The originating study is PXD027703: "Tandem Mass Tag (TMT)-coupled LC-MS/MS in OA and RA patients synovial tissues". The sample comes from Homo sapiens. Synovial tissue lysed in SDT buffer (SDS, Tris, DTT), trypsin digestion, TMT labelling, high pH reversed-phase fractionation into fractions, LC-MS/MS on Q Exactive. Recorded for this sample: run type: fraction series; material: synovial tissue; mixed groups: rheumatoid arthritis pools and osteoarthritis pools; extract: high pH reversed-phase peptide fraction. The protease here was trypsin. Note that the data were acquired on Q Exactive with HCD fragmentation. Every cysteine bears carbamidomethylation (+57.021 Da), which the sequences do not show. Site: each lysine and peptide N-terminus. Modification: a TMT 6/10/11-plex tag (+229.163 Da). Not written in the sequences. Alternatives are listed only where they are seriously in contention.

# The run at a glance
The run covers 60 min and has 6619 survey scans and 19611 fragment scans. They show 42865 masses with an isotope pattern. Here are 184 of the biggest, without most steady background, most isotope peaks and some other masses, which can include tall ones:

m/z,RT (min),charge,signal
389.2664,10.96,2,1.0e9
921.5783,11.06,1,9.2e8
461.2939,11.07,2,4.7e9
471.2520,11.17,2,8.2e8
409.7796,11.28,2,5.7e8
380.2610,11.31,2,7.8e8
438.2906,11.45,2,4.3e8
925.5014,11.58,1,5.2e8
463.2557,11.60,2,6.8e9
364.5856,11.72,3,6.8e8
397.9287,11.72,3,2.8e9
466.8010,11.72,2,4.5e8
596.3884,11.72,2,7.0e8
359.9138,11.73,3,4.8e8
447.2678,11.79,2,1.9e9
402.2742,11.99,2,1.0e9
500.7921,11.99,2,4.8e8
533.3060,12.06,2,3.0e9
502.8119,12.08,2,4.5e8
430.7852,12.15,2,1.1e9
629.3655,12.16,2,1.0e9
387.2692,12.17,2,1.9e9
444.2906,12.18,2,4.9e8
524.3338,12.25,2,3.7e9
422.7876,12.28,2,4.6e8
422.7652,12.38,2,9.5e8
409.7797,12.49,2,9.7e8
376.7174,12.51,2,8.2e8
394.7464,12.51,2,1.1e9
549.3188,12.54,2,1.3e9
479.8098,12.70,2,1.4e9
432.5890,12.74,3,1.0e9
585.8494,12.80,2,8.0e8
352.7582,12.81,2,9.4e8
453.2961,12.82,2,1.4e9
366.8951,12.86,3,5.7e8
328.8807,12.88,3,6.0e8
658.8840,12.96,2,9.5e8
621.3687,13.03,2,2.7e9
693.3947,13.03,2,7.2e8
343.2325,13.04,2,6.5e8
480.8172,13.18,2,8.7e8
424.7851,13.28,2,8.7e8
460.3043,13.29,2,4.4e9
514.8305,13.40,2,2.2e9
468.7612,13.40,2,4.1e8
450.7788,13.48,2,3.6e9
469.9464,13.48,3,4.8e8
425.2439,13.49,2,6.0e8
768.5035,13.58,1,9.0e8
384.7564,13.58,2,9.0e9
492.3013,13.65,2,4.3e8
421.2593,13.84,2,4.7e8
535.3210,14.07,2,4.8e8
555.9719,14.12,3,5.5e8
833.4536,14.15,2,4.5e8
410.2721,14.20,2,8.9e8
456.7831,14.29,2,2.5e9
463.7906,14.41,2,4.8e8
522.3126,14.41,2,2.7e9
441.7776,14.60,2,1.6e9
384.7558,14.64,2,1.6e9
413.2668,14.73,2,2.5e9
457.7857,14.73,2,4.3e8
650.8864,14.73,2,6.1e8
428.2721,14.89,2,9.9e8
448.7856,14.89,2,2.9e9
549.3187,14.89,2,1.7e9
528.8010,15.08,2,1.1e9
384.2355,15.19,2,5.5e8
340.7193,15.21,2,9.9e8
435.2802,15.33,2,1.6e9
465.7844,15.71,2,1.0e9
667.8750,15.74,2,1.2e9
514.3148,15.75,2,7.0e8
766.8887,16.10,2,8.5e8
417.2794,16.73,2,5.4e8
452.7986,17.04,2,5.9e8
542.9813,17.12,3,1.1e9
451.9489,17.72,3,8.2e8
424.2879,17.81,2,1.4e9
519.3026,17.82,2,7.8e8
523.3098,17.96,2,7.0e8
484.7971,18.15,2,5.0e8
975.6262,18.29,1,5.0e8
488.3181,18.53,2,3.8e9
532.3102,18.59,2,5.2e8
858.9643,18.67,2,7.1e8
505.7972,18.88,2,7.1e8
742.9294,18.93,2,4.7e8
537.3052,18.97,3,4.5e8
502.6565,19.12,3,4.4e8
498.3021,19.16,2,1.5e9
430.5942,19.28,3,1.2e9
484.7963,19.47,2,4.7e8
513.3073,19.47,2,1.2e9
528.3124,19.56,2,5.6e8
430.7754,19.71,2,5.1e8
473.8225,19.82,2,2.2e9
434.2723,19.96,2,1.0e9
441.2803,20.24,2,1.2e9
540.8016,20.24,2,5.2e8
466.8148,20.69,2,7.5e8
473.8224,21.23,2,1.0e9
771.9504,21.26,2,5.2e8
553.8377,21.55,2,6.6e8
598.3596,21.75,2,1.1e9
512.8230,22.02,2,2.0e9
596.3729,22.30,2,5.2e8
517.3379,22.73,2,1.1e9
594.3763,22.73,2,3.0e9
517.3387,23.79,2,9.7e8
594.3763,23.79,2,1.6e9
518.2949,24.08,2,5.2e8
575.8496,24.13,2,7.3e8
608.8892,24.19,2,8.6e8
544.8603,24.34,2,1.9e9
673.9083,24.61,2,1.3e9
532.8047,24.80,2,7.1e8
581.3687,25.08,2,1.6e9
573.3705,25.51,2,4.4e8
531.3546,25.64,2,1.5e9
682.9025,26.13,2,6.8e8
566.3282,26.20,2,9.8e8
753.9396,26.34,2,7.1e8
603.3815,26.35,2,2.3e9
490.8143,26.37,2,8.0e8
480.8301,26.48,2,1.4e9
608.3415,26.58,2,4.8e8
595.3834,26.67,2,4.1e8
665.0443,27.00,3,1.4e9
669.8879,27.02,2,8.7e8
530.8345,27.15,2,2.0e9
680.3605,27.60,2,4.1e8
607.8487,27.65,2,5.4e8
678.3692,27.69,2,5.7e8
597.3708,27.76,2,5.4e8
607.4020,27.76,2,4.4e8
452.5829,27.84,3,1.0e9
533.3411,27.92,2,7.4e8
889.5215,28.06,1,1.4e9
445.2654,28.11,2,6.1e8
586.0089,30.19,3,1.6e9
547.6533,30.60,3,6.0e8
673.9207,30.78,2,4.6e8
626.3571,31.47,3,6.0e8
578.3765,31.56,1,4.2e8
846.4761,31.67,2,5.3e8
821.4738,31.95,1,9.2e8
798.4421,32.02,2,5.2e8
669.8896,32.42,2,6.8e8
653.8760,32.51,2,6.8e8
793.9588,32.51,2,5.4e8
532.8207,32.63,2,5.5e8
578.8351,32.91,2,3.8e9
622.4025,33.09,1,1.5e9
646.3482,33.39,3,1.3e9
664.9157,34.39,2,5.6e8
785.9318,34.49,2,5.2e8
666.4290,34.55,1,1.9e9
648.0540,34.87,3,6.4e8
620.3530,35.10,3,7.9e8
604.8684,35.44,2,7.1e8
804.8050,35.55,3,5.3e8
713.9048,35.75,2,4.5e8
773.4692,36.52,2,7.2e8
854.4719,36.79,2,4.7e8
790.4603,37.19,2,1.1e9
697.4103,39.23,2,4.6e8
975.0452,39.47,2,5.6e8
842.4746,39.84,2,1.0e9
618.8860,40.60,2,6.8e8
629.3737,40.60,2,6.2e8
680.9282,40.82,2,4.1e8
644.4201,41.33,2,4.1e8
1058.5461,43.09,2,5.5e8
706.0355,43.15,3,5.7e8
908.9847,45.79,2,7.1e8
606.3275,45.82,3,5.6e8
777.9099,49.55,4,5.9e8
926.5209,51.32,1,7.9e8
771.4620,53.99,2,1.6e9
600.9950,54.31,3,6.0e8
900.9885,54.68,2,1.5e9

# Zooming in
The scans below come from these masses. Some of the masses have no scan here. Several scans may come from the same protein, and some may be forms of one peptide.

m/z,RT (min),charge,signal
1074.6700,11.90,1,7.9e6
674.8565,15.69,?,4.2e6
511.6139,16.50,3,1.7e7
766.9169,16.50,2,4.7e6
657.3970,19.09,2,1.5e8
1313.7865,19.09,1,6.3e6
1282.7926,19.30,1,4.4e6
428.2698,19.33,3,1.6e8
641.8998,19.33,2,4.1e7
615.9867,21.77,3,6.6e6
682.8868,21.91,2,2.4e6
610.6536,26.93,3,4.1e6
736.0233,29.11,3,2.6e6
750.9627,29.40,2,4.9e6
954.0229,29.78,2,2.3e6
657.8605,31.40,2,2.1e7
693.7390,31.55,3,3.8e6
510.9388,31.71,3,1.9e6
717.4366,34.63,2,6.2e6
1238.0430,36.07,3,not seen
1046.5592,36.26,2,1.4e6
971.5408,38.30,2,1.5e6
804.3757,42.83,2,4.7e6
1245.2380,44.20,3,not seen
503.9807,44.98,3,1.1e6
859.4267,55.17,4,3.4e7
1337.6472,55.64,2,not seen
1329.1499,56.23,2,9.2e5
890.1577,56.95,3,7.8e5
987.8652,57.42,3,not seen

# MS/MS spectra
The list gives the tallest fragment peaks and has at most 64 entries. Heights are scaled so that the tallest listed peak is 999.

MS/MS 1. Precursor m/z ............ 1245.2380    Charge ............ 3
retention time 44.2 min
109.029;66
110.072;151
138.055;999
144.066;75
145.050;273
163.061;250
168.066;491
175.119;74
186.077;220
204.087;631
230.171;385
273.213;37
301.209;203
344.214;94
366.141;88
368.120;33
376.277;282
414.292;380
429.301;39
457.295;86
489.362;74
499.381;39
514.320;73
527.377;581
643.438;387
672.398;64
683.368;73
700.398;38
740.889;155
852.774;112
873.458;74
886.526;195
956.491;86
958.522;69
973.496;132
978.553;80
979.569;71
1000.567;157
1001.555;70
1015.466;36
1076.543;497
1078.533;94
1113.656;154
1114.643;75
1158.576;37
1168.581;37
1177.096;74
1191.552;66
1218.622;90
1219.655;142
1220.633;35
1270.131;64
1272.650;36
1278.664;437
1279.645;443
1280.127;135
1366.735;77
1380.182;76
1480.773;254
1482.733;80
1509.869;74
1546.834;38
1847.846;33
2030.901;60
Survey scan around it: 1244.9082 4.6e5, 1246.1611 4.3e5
Call: ALLPFDNLHDDPCLLTN[+1378.4757]R as its M+2 isotope - high, 90%
Assigned peaks: y1 at 175.119, y7 at 873.458, b1 at 301.209, b2 at 414.292, b3 at 527.377, b6 at 886.526, b7 at 1000.567, b8 at 1113.656, b10^2 at 683.368, b11 at 1480.773, b11^2 at 740.889, b15-H2O^2 at 973.496, a1 at 273.213, a3 at 499.381, oxonium HexNAc fragment at 138.055, oxonium HexNAc fragment at 144.066, oxonium HexNAc-2H2O at 168.066, oxonium HexNAc-H2O at 186.077, oxonium HexNAc at 204.087, oxonium HexHexNAc at 366.141, Y1^3 at 852.774, Y1^2 at 1278.664, Y2^2 at 1380.182, int HDD at 368.120, immonium H at 110.072, cleaved tag at 230.171

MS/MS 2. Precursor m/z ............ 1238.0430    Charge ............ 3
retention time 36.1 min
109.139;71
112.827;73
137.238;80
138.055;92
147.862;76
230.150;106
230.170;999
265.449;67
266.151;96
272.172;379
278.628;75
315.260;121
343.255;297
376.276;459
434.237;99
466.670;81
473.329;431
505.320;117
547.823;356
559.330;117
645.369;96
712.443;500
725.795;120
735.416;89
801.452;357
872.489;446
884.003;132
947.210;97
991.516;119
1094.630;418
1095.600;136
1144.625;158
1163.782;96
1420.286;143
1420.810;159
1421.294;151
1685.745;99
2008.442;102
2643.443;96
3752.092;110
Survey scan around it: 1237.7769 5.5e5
Call: LTDELAPPKPPLPEGEVPPPRPPPPEEK as its M+1 isotope - high, 90%
Assigned peaks: y1 at 376.276, y2 at 505.320, y11^2 at 735.416, y19^2 at 1144.625, y22^2 at 1420.286, b1 at 343.255, b3 at 559.330, b5 at 801.452, b6 at 872.489, b9^2 at 712.443, a1 at 315.260, int APP at 266.151, cleaved tag at 230.170

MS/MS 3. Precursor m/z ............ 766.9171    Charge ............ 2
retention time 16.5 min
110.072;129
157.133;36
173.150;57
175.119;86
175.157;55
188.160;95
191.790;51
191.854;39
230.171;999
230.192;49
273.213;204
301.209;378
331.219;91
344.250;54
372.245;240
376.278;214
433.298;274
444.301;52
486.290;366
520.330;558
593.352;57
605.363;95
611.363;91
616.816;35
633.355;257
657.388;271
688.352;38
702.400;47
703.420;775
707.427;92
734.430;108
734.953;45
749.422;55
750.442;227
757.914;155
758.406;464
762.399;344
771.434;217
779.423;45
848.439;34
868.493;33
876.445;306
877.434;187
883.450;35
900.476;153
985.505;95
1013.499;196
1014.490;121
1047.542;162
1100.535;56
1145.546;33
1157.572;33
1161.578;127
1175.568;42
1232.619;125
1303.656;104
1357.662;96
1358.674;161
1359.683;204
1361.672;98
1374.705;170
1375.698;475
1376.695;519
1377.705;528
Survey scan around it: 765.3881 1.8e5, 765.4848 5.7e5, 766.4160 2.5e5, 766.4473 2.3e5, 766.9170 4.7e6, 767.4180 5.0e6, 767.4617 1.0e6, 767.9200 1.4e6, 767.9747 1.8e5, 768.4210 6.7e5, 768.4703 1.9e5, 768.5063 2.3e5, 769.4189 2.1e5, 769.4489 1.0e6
Call: AANFENHSGK - very high, 99%
Assigned peaks: y1 at 376.278, y2 at 433.298, y3 at 520.330, y4 at 657.388, y5 at 771.434, y6 at 900.476, y7 at 1047.542, y8 at 1161.578, y9 at 1232.619, y9^2 at 616.816, b1 at 301.209, b2 at 372.245, b3 at 486.290, b4 at 633.355, b5 at 762.399, b6 at 876.445, b7 at 1013.499, b8 at 1100.535, y6-NH3 at 883.450, a1 at 273.213, a2 at 344.250, a4 at 605.363, a7 at 985.505, precursor-H2O^2 at 757.914, precursor-NH3^2 at 758.406, immonium H at 110.072, cleaved tag at 230.171

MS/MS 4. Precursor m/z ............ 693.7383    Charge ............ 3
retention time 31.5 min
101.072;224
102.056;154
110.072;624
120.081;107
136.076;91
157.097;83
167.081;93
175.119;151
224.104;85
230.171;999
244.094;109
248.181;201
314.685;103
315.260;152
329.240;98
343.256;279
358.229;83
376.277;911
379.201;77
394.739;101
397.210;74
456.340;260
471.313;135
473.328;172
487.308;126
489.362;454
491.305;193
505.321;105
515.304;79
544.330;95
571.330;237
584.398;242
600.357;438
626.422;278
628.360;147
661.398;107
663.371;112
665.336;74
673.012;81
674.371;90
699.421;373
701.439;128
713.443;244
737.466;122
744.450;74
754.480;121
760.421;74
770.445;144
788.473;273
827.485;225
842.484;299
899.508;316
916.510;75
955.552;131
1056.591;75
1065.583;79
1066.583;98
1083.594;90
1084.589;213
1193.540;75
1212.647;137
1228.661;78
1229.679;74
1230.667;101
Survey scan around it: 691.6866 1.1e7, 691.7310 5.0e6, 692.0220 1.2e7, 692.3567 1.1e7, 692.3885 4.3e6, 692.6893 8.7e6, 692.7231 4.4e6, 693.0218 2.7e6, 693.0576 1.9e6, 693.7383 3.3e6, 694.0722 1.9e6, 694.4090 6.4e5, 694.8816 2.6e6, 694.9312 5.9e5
Call: LIQDQQEQIQHLK - very high, 99%
Assigned peaks: y1 at 376.277, y2 at 489.362, y3 at 626.422, y4 at 754.480, b1 at 343.256, b2 at 456.340, b3 at 584.398, b4 at 699.421, b5 at 827.485, b6 at 955.552, b7 at 1084.589, b8 at 1212.647, b7-H2O at 1066.583, a1 at 315.260, a7 at 1056.591, immonium Q at 101.072, immonium E at 102.056, immonium H at 110.072, cleaved tag at 230.171

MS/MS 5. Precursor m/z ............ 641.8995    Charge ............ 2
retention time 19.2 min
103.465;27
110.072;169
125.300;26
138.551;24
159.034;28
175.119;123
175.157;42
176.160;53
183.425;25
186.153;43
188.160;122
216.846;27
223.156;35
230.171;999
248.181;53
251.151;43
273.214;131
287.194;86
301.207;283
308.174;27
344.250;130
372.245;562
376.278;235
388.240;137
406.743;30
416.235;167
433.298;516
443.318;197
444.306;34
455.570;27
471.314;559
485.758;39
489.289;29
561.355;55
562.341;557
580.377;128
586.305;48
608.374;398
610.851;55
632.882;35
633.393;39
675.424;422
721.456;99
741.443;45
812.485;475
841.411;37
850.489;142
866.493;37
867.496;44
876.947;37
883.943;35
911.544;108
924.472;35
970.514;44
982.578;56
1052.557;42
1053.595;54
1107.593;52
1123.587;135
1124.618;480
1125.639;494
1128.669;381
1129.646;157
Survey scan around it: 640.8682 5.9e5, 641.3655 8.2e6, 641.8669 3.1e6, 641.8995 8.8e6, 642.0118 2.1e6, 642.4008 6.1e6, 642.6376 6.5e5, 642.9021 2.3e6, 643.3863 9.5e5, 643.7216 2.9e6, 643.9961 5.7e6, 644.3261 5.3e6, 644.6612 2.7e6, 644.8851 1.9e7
Call: AAVHLEGK - very high, 99%
Assigned peaks: y1 at 376.278, y2 at 433.298, y3 at 562.341, y4 at 675.424, y5 at 812.485, y5^2 at 406.743, y6 at 911.544, b1 at 301.207, b2 at 372.245, b3 at 471.314, b4 at 608.374, b5 at 721.456, a1 at 273.214, a2 at 344.250, a3 at 443.318, a4 at 580.377, int HL-CO at 223.156, int HL at 251.151, int AVH at 308.174, immonium H at 110.072, cleaved tag at 230.171

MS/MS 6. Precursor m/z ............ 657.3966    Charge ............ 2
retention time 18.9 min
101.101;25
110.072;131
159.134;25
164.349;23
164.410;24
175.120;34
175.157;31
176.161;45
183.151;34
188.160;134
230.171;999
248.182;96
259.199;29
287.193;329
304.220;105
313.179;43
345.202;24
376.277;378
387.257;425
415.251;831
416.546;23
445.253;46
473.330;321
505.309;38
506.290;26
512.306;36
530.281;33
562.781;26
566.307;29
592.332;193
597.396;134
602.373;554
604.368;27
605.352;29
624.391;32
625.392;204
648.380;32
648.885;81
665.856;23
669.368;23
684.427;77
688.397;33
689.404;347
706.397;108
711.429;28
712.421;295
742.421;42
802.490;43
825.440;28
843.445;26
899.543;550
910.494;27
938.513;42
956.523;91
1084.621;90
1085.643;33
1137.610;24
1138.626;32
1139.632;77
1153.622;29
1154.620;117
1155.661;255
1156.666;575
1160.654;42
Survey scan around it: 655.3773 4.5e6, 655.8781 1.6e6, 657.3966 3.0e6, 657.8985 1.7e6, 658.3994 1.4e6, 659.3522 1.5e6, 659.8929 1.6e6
Call: GQPLSPEK - very high, 99%
Assigned peaks: y1 at 376.277, y3 at 602.373, y4 at 689.404, y4^2 at 345.202, y5 at 802.490, y6 at 899.543, b1 at 287.193, b2 at 415.251, b3 at 512.306, b4 at 625.392, b5 at 712.421, b7 at 938.513, a1 at 259.199, a2 at 387.257, a4 at 597.396, a5 at 684.427, precursor-NH3^2 at 648.885, cleaved tag at 230.171

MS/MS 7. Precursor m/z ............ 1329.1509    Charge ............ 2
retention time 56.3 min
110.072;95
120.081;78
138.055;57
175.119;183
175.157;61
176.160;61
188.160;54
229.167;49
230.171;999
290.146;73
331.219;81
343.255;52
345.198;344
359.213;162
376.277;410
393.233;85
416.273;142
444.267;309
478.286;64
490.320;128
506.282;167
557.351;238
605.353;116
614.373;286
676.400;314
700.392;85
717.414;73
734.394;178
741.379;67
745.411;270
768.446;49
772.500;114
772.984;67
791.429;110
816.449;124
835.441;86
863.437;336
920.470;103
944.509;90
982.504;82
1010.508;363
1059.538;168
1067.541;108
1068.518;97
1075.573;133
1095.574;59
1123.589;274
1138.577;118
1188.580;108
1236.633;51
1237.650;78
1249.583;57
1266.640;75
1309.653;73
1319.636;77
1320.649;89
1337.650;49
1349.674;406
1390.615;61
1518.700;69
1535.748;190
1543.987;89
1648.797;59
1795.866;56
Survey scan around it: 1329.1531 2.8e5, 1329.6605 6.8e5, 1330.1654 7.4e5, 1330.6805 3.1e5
Call: DVLGMAQDEMAQAFEDWNK as its M+1 isotope - very high, 99%
Assigned peaks: y1 at 376.277, y2 at 490.320, y3 at 676.400, y4 at 791.429, y5 at 920.470, y6 at 1067.541, y7 at 1138.577, y8 at 1266.640, b1 at 345.198, b2 at 444.267, b3 at 557.351, b4 at 614.373, b5 at 745.411, b6 at 816.449, b7 at 944.509, b8 at 1059.538, b9 at 1188.580, y9-NH3 at 1320.649, a2 at 416.273, a5 at 717.414, immonium F at 120.081, cleaved tag at 230.171

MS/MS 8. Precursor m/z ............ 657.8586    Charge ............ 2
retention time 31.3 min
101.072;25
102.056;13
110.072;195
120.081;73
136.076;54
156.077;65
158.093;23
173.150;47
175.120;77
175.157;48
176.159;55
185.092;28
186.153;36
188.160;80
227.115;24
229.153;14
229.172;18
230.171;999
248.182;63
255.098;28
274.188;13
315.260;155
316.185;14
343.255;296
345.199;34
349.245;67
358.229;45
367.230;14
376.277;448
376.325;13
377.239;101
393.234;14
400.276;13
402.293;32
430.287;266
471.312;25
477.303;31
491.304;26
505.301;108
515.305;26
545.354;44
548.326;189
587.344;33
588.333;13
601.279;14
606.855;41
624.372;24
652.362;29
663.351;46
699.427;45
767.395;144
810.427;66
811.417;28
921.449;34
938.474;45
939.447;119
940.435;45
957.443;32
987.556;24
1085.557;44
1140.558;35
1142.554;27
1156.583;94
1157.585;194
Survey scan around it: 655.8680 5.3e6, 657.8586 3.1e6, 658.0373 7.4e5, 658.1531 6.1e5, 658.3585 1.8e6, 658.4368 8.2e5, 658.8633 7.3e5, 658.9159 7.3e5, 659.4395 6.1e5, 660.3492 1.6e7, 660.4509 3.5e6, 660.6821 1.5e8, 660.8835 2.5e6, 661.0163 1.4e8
Call: FQFDGDK - very high, 99%
Assigned peaks: y1 at 376.277, y2 at 491.304, y3 at 548.326, y4 at 663.351, y5 at 810.427, y6 at 938.474, b1 at 377.239, b2 at 505.301, b3 at 652.362, b4 at 767.395, b6 at 939.447, y6-NH3 at 921.449, a1 at 349.245, a2 at 477.303, a3 at 624.372, immonium Q at 101.072, immonium F at 120.081, cleaved tag at 230.171

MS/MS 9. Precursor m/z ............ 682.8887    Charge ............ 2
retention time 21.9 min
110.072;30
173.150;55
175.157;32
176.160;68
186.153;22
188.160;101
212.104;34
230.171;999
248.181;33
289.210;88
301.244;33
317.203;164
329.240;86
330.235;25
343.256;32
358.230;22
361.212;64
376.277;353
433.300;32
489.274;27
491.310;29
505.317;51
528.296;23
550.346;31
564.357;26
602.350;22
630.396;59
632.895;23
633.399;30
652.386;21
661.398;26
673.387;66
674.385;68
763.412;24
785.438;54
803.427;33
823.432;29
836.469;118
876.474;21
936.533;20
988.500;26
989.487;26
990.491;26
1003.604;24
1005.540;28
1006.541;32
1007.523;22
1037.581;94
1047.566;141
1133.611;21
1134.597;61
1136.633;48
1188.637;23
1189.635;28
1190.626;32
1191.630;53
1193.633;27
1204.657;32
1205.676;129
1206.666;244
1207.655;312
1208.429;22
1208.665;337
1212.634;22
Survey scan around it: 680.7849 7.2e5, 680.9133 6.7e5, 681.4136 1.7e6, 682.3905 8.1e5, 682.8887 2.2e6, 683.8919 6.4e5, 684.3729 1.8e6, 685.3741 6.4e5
Call: MQLNSEGK - moderate, 75%; else SPNPSFEK as its M+1 isotope - very low, 5%
Different peptides fit this precursor.
Assigned peaks, assuming the first: y1 at 376.277, y2 at 433.300, y5 at 763.412, b1 at 361.212, b2 at 489.274, b3 at 602.350, b5 at 803.427, b7 at 989.487, cleaved tag at 230.171, b7 iso1 at 990.491

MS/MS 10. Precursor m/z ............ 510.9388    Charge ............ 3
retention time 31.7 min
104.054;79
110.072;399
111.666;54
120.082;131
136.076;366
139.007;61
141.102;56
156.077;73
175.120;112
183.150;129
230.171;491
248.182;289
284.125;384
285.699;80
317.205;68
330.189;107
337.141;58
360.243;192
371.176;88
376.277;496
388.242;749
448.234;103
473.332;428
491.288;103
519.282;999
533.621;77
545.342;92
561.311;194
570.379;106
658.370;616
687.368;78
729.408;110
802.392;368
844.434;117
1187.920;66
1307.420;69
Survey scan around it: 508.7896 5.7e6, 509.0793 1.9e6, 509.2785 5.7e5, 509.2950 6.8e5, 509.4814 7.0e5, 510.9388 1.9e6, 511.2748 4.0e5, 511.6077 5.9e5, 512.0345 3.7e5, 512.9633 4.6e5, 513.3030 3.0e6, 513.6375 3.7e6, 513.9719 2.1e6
Call: SAMPADAPLCLR - very high, 99%
Assigned peaks: y1 at 175.120, y3 at 448.234, y4 at 561.311, y5 at 658.370, y6 at 729.408, y7 at 844.434, b1 at 317.205, b2 at 388.242, b3 at 519.282, b5 at 687.368, b6 at 802.392, a2 at 360.243, a3 at 491.288, int PAD at 284.125, int PLC at 371.176, immonium M at 104.054, cleaved tag at 230.171

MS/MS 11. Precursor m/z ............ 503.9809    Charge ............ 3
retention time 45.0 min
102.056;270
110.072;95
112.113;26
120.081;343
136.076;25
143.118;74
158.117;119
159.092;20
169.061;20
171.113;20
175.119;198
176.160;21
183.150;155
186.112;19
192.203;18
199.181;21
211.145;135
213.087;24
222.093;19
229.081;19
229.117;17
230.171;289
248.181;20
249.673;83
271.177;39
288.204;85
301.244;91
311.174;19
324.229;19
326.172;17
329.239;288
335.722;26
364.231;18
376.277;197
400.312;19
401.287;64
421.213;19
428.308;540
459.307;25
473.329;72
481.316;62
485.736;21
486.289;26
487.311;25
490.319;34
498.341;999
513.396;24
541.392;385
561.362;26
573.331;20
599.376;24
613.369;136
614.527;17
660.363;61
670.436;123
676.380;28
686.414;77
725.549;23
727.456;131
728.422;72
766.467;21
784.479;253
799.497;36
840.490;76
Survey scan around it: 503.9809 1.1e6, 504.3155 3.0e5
Call: VVLEGGIDPILR - very high, 99%
Assigned peaks: y1 at 175.119, y2 at 288.204, y3 at 401.287, y4 at 498.341, y4^2 at 249.673, y5 at 613.369, y8 at 840.490, b1 at 329.239, b2 at 428.308, b3 at 541.392, b4 at 670.436, b5 at 727.456, b6 at 784.479, y2-NH3 at 271.177, y4-NH3 at 481.316, b6-H2O at 766.467, a1 at 301.244, a2 at 400.312, a3 at 513.396, int GI-CO at 143.118, int GI at 171.113, int PI-CO at 183.150, int PI at 211.145, int DP at 213.087, int ID at 229.117, int PIL at 324.229, int IDP at 326.172, immonium E at 102.056, cleaved tag at 230.171

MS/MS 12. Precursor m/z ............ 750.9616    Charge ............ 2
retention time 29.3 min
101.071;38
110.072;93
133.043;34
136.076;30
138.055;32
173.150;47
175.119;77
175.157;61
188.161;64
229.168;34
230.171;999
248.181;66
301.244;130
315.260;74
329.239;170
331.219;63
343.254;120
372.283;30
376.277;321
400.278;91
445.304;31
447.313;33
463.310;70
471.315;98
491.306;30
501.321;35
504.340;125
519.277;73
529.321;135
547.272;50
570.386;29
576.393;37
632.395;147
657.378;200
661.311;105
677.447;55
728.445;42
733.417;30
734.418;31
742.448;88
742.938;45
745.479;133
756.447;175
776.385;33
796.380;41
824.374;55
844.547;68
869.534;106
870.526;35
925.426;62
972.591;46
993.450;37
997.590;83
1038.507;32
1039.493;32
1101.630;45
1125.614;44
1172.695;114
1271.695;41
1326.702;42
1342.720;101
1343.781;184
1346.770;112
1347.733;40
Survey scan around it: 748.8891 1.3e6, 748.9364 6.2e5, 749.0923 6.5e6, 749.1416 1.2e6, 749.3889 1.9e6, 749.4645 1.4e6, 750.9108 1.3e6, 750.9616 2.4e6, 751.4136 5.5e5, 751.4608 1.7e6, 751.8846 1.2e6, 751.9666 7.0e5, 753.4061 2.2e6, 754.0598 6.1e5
Call: VAEQVLQQK - very high, 99%
Assigned peaks: y1 at 376.277, y2 at 504.340, y3 at 632.395, y4 at 745.479, y5 at 844.547, y8 at 1172.695, b1 at 329.239, b2 at 400.278, b3 at 529.321, b4 at 657.378, b5 at 756.447, b6 at 869.534, b7 at 997.590, y4-NH3 at 728.445, a1 at 301.244, a2 at 372.283, a3 at 501.321, precursor-NH3^2 at 742.448, immonium Q at 101.071, cleaved tag at 230.171

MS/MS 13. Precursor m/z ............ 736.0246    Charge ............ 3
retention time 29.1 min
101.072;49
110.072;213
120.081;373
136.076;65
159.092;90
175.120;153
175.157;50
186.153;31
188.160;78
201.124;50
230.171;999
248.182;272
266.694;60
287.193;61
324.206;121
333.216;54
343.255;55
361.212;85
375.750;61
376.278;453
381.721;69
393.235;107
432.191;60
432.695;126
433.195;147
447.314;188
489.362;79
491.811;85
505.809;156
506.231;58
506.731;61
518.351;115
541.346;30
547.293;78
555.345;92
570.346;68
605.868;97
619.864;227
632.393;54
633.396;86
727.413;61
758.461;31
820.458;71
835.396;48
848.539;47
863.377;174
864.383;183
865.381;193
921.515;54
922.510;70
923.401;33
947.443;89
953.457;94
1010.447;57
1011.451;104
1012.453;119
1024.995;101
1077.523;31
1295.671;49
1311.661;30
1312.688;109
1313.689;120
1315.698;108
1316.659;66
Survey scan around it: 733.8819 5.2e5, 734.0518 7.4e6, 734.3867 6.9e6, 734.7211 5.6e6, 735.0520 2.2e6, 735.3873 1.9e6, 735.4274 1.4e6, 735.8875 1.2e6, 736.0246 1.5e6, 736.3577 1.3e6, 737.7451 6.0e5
Call: MWCATTANYDDDRK as its M+1 isotope - low, 50%
Assigned peaks: y1 at 376.278, y2^2 at 266.694, y3^2 at 324.206, y4^2 at 381.721, b1 at 361.212, b2 at 547.293, a1 at 333.216, immonium Y at 136.076, immonium W at 159.092, cleaved tag at 230.171

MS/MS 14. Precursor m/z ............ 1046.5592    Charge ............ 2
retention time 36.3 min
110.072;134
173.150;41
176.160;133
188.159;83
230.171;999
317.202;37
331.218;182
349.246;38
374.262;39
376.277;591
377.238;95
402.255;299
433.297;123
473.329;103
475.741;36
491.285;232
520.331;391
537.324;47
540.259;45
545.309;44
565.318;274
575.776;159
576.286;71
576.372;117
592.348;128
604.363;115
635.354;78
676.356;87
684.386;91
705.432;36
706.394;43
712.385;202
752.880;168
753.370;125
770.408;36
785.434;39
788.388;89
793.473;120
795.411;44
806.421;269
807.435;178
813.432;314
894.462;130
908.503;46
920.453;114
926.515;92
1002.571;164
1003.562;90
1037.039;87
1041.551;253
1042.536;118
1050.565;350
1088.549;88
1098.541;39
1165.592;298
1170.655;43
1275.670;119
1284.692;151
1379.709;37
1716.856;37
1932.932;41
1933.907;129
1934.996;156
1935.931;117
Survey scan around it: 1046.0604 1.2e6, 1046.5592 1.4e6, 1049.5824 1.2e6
Call: TAYFTIN[+0.9840]GVSTADSGK as its M+1 isotope - high, 90%
Assigned peaks: y1 at 376.277, y2 at 433.297, y3 at 520.331, y4 at 635.354, y5 at 706.394, y6 at 807.435, y7 at 894.462, y9 at 1050.565, y10 at 1165.592, y12 at 1379.709, b1 at 331.218, b2 at 402.255, b3 at 565.318, b4 at 712.385, b5 at 813.432, b6 at 926.515, b7 at 1041.551, b10 at 1284.692, b5-H2O at 795.411, b6-H2O at 908.503, a2 at 374.262, a3 at 537.324, precursor-H2O^2 at 1037.039, cleaved tag at 230.171

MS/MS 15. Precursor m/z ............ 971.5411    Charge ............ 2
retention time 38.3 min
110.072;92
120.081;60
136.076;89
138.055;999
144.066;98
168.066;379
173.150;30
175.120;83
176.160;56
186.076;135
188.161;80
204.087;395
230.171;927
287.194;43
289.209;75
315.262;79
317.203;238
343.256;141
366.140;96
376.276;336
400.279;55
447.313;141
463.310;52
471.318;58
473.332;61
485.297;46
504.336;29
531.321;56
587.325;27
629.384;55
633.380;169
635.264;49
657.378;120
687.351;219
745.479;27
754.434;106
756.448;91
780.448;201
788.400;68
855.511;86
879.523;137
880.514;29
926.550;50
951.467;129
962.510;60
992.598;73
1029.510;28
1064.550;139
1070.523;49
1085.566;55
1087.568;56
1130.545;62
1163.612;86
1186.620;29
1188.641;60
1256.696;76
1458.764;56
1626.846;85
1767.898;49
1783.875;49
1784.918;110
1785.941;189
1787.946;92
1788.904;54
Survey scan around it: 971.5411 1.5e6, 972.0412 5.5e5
Call: LQGEVVAFDYQSK - very high, 99%
Assigned peaks: y1 at 376.276, y2 at 463.310, y4 at 754.434, y7 at 1087.568, y8 at 1186.620, b1 at 343.256, b2 at 471.318, b4 at 657.378, b5 at 756.448, b6 at 855.511, b7 at 926.550, b9 at 1188.641, y7-NH3 at 1070.523, a1 at 315.262, a4 at 629.384, immonium F at 120.081, immonium Y at 136.076, cleaved tag at 230.171

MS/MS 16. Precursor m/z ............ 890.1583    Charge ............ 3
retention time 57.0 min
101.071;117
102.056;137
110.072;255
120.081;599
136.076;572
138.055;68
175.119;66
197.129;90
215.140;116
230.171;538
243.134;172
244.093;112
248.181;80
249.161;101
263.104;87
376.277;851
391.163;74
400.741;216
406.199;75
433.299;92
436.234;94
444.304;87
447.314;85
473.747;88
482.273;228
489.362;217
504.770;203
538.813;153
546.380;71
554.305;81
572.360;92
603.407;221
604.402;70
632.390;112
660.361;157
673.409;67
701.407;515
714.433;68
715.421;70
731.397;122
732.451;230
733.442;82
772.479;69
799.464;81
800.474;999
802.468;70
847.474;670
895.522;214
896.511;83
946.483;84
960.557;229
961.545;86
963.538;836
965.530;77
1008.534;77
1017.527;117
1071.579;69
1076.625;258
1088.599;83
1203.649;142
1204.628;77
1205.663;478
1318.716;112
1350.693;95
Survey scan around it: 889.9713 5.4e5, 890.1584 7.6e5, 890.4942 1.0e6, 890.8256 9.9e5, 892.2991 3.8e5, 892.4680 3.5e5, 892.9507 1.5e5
Call: TLQEVYIELFDQIDENLK - very high, 99%
Assigned peaks: y1 at 376.277, y2 at 489.362, y3 at 603.407, y4 at 732.451, y5 at 847.474, y6 at 960.557, y8 at 1203.649, b2 at 444.304, b3 at 572.360, b4 at 701.407, b5 at 800.474, b6 at 963.538, b7 at 1076.625, b8 at 1205.663, y4-H2O at 714.433, y4-NH3 at 715.421, y7-NH3 at 1071.579, a4 at 673.409, a5 at 772.479, int IE-CO at 215.140, int IE at 243.134, int DQ at 244.093, int FD at 263.104, int FDQ at 391.163, int YIE at 406.199, immonium Q at 101.071, immonium E at 102.056, immonium F at 120.081, immonium Y at 136.076, cleaved tag at 230.171

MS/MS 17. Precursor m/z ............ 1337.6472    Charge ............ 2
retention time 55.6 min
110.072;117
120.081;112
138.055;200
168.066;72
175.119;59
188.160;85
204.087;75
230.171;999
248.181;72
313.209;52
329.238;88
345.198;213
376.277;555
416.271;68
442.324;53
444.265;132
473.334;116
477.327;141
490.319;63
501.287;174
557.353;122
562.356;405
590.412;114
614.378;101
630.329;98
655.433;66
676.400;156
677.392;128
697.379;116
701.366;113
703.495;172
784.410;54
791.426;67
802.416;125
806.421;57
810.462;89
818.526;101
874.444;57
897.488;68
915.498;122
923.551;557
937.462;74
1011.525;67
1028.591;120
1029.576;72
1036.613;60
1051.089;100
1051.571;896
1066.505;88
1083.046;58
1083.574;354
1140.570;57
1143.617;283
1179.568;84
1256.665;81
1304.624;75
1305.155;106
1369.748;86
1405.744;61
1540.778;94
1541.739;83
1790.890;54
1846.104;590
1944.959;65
Call: DVLGM[+15.9949]AQDEMAQAFEDWNK as its M+2 isotope - low, 50%; else DVLGMAQDEM[+15.9949]AQAFEDWNK as its M+2 isotope - very low, 35%
Localization is not certain.
Assigned peaks, assuming the first: y1 at 376.277, y2 at 490.319, y3 at 676.400, y4 at 791.426, b1 at 345.198, b2 at 444.265, b3 at 557.353, b4 at 614.378, b9-CH4SO at 1140.570, a2 at 416.271, immonium F at 120.081, cleaved tag at 230.171

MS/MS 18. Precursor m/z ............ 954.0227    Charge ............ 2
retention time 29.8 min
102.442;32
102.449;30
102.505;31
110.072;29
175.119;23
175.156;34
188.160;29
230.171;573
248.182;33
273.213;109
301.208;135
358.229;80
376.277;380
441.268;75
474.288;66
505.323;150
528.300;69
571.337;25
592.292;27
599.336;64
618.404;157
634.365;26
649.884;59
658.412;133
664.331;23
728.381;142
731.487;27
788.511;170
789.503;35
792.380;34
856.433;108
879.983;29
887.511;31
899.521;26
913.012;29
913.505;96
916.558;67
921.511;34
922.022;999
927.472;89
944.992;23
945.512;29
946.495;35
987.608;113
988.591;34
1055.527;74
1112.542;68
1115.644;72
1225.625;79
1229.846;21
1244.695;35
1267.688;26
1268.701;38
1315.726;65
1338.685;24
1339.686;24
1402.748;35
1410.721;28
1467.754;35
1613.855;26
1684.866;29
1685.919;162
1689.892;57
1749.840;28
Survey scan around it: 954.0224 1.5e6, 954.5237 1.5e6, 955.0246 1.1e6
Call: AGM[+15.9949]SAEQAQGLLEK - very high, 99%
Assigned peaks: y1 at 376.277, y2 at 505.323, y3 at 618.404, y4 at 731.487, y5 at 788.511, y6 at 916.558, y7 at 987.608, y9 at 1244.695, y10 at 1315.726, b1 at 301.208, b2 at 358.229, b4 at 592.292, b6 at 792.380, b3-CH4SO at 441.268, b4-CH4SO at 528.300, b5-CH4SO at 599.336, b6-CH4SO at 728.381, b7-CH4SO at 856.433, b8-CH4SO at 927.472, b9-CH4SO at 1055.527, a1 at 273.213, precursor-CH4SO^2 at 922.022, precursor-NH3^2 at 945.512, cleaved tag at 230.171

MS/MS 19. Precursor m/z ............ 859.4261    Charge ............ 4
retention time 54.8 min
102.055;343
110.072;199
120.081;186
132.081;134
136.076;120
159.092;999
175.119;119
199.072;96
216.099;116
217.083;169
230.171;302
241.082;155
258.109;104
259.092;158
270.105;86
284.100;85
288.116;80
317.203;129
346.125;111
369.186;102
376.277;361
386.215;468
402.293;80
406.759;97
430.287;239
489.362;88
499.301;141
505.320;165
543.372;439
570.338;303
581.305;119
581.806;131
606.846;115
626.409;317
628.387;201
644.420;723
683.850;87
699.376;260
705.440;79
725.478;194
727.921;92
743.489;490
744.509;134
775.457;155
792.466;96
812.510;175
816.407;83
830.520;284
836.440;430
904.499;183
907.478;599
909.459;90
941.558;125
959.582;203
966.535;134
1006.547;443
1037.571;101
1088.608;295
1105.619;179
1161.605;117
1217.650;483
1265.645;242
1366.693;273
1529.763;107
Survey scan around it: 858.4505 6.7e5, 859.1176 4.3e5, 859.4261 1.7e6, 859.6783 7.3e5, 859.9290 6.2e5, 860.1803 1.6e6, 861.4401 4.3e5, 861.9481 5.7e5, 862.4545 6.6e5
Call: SILTVSEEEWNTGETYTCVVAHEALPNR - very high, 99%
Assigned peaks: y1 at 175.119, y3 at 386.215, y4 at 499.301, y5 at 570.338, y6 at 699.376, y7 at 836.440, y8 at 907.478, y9 at 1006.547, y10 at 1105.619, y11 at 1265.645, y12 at 1366.693, y12^2 at 683.850, y13 at 1529.763, b1 at 317.203, b2 at 430.287, b3 at 543.372, b4 at 644.420, b5 at 743.489, b6 at 830.520, b8 at 1088.608, b9 at 1217.650, y3-NH3 at 369.186, b4-H2O at 626.409, b5-H2O at 725.478, b6-H2O at 812.510, b7-H2O at 941.558, a2 at 402.293, int SE-H2O at 199.072, int NT at 216.099, int SE at 217.083, int EE-H2O at 241.082, int EE at 259.092, int SEE at 346.125, immonium E at 102.055, immonium H at 110.072, immonium Y at 136.076, immonium W at 159.092, cleaved tag at 230.171

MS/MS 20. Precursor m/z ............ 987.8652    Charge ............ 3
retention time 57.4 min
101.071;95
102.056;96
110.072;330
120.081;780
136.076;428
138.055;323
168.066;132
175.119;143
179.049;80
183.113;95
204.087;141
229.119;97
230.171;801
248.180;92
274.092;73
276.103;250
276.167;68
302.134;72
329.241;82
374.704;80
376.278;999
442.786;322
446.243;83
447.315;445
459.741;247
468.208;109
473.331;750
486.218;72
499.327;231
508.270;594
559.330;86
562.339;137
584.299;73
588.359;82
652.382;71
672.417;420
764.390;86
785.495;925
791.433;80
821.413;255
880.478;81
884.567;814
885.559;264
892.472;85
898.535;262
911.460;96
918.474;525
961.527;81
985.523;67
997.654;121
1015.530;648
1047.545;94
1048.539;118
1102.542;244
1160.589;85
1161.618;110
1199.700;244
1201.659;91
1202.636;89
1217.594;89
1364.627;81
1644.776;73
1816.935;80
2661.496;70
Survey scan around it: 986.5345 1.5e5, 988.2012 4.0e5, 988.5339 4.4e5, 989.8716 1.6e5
Call: TDLLIVLSDVEGLFDSPPGSDDAK - very high, 99%
Assigned peaks: y1 at 376.278, y2 at 447.315, y3 at 562.339, y5 at 764.390, y6 at 821.413, y7 at 918.474, y7^2 at 459.741, y8 at 1015.530, y8^2 at 508.270, y9 at 1102.542, y10 at 1217.594, y11 at 1364.627, b2 at 446.243, b3 at 559.330, b4 at 672.417, b5 at 785.495, b6 at 884.567, b7 at 997.654, b9 at 1199.700, int DL at 229.119, int SDV at 302.134, immonium E at 102.056, immonium F at 120.081, cleaved tag at 230.171

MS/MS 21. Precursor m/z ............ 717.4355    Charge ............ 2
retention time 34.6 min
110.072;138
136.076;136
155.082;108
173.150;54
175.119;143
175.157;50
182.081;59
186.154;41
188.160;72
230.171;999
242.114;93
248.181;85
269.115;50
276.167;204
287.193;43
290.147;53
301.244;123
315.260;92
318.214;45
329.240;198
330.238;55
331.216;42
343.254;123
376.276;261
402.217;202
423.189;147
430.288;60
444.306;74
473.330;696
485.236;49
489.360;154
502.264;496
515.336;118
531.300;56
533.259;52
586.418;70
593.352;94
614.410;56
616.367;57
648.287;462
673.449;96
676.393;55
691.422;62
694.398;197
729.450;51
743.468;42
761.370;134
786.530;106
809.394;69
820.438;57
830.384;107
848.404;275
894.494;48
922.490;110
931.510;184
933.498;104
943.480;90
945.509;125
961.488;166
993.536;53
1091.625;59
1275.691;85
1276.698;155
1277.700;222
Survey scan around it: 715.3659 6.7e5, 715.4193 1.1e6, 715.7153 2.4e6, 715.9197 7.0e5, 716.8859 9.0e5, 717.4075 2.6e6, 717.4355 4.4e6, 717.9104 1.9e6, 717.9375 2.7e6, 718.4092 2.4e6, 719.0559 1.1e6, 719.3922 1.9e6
Call: LTAVESDLK - very high, 99%
Assigned peaks: y1 at 376.276, y2 at 489.360, y4 at 691.422, y8 at 1091.625, b1 at 343.254, b2 at 444.306, b3 at 515.336, b4 at 614.410, b7 at 945.509, y5-NH3^2 at 402.217, a1 at 315.260, cleaved tag at 230.171
Apparently also in the isolation window: GDMDISLPK [z=2] - y2 at 473.330, b3 at 533.259, y3 at 586.418, b4 at 648.287, y4 at 673.449, b5 at 761.370, y5 at 786.530, b6 at 848.404, b7 at 961.488

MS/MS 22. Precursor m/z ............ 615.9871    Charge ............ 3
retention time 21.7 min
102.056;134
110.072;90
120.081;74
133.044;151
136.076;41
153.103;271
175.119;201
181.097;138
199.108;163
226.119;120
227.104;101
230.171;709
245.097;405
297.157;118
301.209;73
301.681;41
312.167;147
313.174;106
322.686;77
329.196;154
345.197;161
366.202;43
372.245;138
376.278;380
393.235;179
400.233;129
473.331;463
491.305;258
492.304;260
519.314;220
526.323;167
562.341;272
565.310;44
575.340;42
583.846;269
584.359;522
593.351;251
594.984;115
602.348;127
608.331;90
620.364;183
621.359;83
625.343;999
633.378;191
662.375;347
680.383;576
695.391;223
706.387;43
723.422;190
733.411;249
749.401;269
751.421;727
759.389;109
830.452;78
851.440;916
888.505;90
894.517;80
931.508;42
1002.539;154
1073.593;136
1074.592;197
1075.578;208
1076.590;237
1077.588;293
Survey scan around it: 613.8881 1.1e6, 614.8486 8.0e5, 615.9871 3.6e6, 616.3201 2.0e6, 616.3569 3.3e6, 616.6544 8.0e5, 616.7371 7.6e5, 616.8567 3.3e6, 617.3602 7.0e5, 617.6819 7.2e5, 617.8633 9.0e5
Call: YVTSAPM[+15.9949]PEPQAPGR - very high, 99%
Assigned peaks: y1 at 175.119, y3 at 329.196, y4 at 400.233, y6 at 625.343, y6^2 at 313.174, y8 at 851.440, b1 at 393.235, b2 at 492.304, b3 at 593.351, b4 at 680.383, b5 at 751.421, y3-NH3 at 312.167, b3-H2O at 575.340, b4-H2O at 662.375, b5-H2O at 733.411, b7-CH4SO at 931.508, a5 at 723.422, int APG at 226.119, int PQA at 297.157, immonium E at 102.056, immonium Y at 136.076, cleaved tag at 230.171

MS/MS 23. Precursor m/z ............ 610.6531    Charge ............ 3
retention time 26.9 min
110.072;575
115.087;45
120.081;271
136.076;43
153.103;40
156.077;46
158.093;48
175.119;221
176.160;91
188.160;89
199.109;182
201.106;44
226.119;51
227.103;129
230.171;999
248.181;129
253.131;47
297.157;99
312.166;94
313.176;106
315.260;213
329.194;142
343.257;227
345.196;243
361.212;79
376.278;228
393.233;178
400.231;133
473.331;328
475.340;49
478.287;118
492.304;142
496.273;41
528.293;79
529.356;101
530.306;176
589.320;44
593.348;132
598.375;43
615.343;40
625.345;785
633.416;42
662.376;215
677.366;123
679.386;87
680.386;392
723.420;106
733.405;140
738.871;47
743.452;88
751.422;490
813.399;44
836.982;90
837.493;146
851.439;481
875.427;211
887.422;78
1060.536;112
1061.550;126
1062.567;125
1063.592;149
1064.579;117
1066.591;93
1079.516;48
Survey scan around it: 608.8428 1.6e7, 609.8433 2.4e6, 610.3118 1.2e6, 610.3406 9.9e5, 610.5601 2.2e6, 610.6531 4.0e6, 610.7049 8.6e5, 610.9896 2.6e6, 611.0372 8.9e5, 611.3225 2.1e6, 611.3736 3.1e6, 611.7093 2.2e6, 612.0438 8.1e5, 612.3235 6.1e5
Relative to scan 22, this peptide measures about 16.00 Da lighter. Shared peaks include that scan's b4, b5, y1, y3, y4, y6, y6^2 and y8.
Call: YVTSAPMPEPQAPGR - very high, 99%
Assigned peaks: y1 at 175.119, y3 at 329.194, y4 at 400.231, y5 at 528.293, y6 at 625.345, y6^2 at 313.176, y8 at 851.439, b1 at 393.233, b2 at 492.304, b3 at 593.348, b4 at 680.386, b5 at 751.422, y1-NH3 at 158.093, y3-NH3 at 312.166, b4-H2O at 662.376, b5-H2O at 733.405, int APG at 226.119, int PQA at 297.157, immonium Y at 136.076, cleaved tag at 230.171

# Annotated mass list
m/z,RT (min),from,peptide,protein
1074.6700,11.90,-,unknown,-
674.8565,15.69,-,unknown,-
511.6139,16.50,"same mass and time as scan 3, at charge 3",AANFENHSGK,VCL
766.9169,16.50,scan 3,AANFENHSGK,VCL
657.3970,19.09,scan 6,GQPLSPEK,IGHM
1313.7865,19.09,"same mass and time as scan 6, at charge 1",GQPLSPEK,IGHM
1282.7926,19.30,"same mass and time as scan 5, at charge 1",AAVHLEGK,VCL
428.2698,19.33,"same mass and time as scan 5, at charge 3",AAVHLEGK,VCL
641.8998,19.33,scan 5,AAVHLEGK,VCL
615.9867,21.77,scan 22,YVTSAPM[+15.9949]PEPQAPGR,IGHM (or a close relative)
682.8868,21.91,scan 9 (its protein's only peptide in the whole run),MQLNSEGK (uncertain),"PLCB2, if the peptide is right (rests on one peptide)"
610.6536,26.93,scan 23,YVTSAPMPEPQAPGR,IGHM (or a close relative)
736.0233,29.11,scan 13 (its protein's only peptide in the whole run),MWCATTANYDDDRK as its M+1 isotope (uncertain),"MMP2, if the peptide is right (rests on one peptide)"
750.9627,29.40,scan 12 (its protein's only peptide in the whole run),VAEQVLQQK,IFI35 (rests on one peptide)
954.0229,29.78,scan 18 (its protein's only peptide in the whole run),AGM[+15.9949]SAEQAQGLLEK,GSTK1 (rests on one peptide)
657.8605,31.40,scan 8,FQFDGDK,PGD
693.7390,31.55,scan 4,LIQDQQEQIQHLK,RAD50
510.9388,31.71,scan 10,SAMPADAPLCLR,FMOD
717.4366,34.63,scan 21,LTAVESDLK,COLEC12
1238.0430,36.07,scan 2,LTDELAPPKPPLPEGEVPPPRPPPPEEK as its M+1 isotope,VCL
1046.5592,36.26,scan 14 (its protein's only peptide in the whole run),TAYFTIN[+0.9840]GVSTADSGK as its M+1 isotope,MYOM1 (rests on one peptide)
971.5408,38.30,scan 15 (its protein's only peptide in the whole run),LQGEVVAFDYQSK,LSM12 (rests on one peptide)
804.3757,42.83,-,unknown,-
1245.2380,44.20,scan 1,ALLPFDNLHDDPCLLTN[+1378.4757]R as its M+2 isotope,MPO (or a close relative)
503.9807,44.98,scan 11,VVLEGGIDPILR,MPO
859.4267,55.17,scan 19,SILTVSEEEWNTGETYTCVVAHEALPNR,IGHM
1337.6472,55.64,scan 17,DVLGM[+15.9949]AQDEMAQAFEDWNK as its M+2 isotope (site uncertain),PGD
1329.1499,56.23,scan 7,DVLGMAQDEMAQAFEDWNK as its M+1 isotope,PGD
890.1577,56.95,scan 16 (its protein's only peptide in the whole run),TLQEVYIELFDQIDENLK,ERLIN2 (or a close relative) (rests on one peptide)
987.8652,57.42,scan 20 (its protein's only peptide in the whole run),TDLLIVLSDVEGLFDSPPGSDDAK,ALDH18A1 (rests on one peptide)

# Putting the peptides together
- Scans 1 and 11: 2 peptides of Myeloperoxidase (MPO, P05164). These scans cover residues 375-392 and 537-548 of its 745 residues. 1 of the peptides could also come from a close relative.
- Scans 2, 3 and 5: 3 peptides of Vinculin (VCL, P18206). These scans cover residues 489-496, 630-639 and 854-881 of its 1134 residues.
- Scans 6, 19, 22 and 23: 3 peptides of Immunoglobulin heavy constant mu (IGHM, P01871). These scans cover residues 369-391 and 396-423 of its 474 residues. 1 of the peptides could also come from a close relative.
- Scans 7, 8 and 17: 2 peptides of 6-phosphogluconate dehydrogenase, decarboxylating (PGD, P52209). These scans cover residues 207-225 and 310-316 of its 483 residues.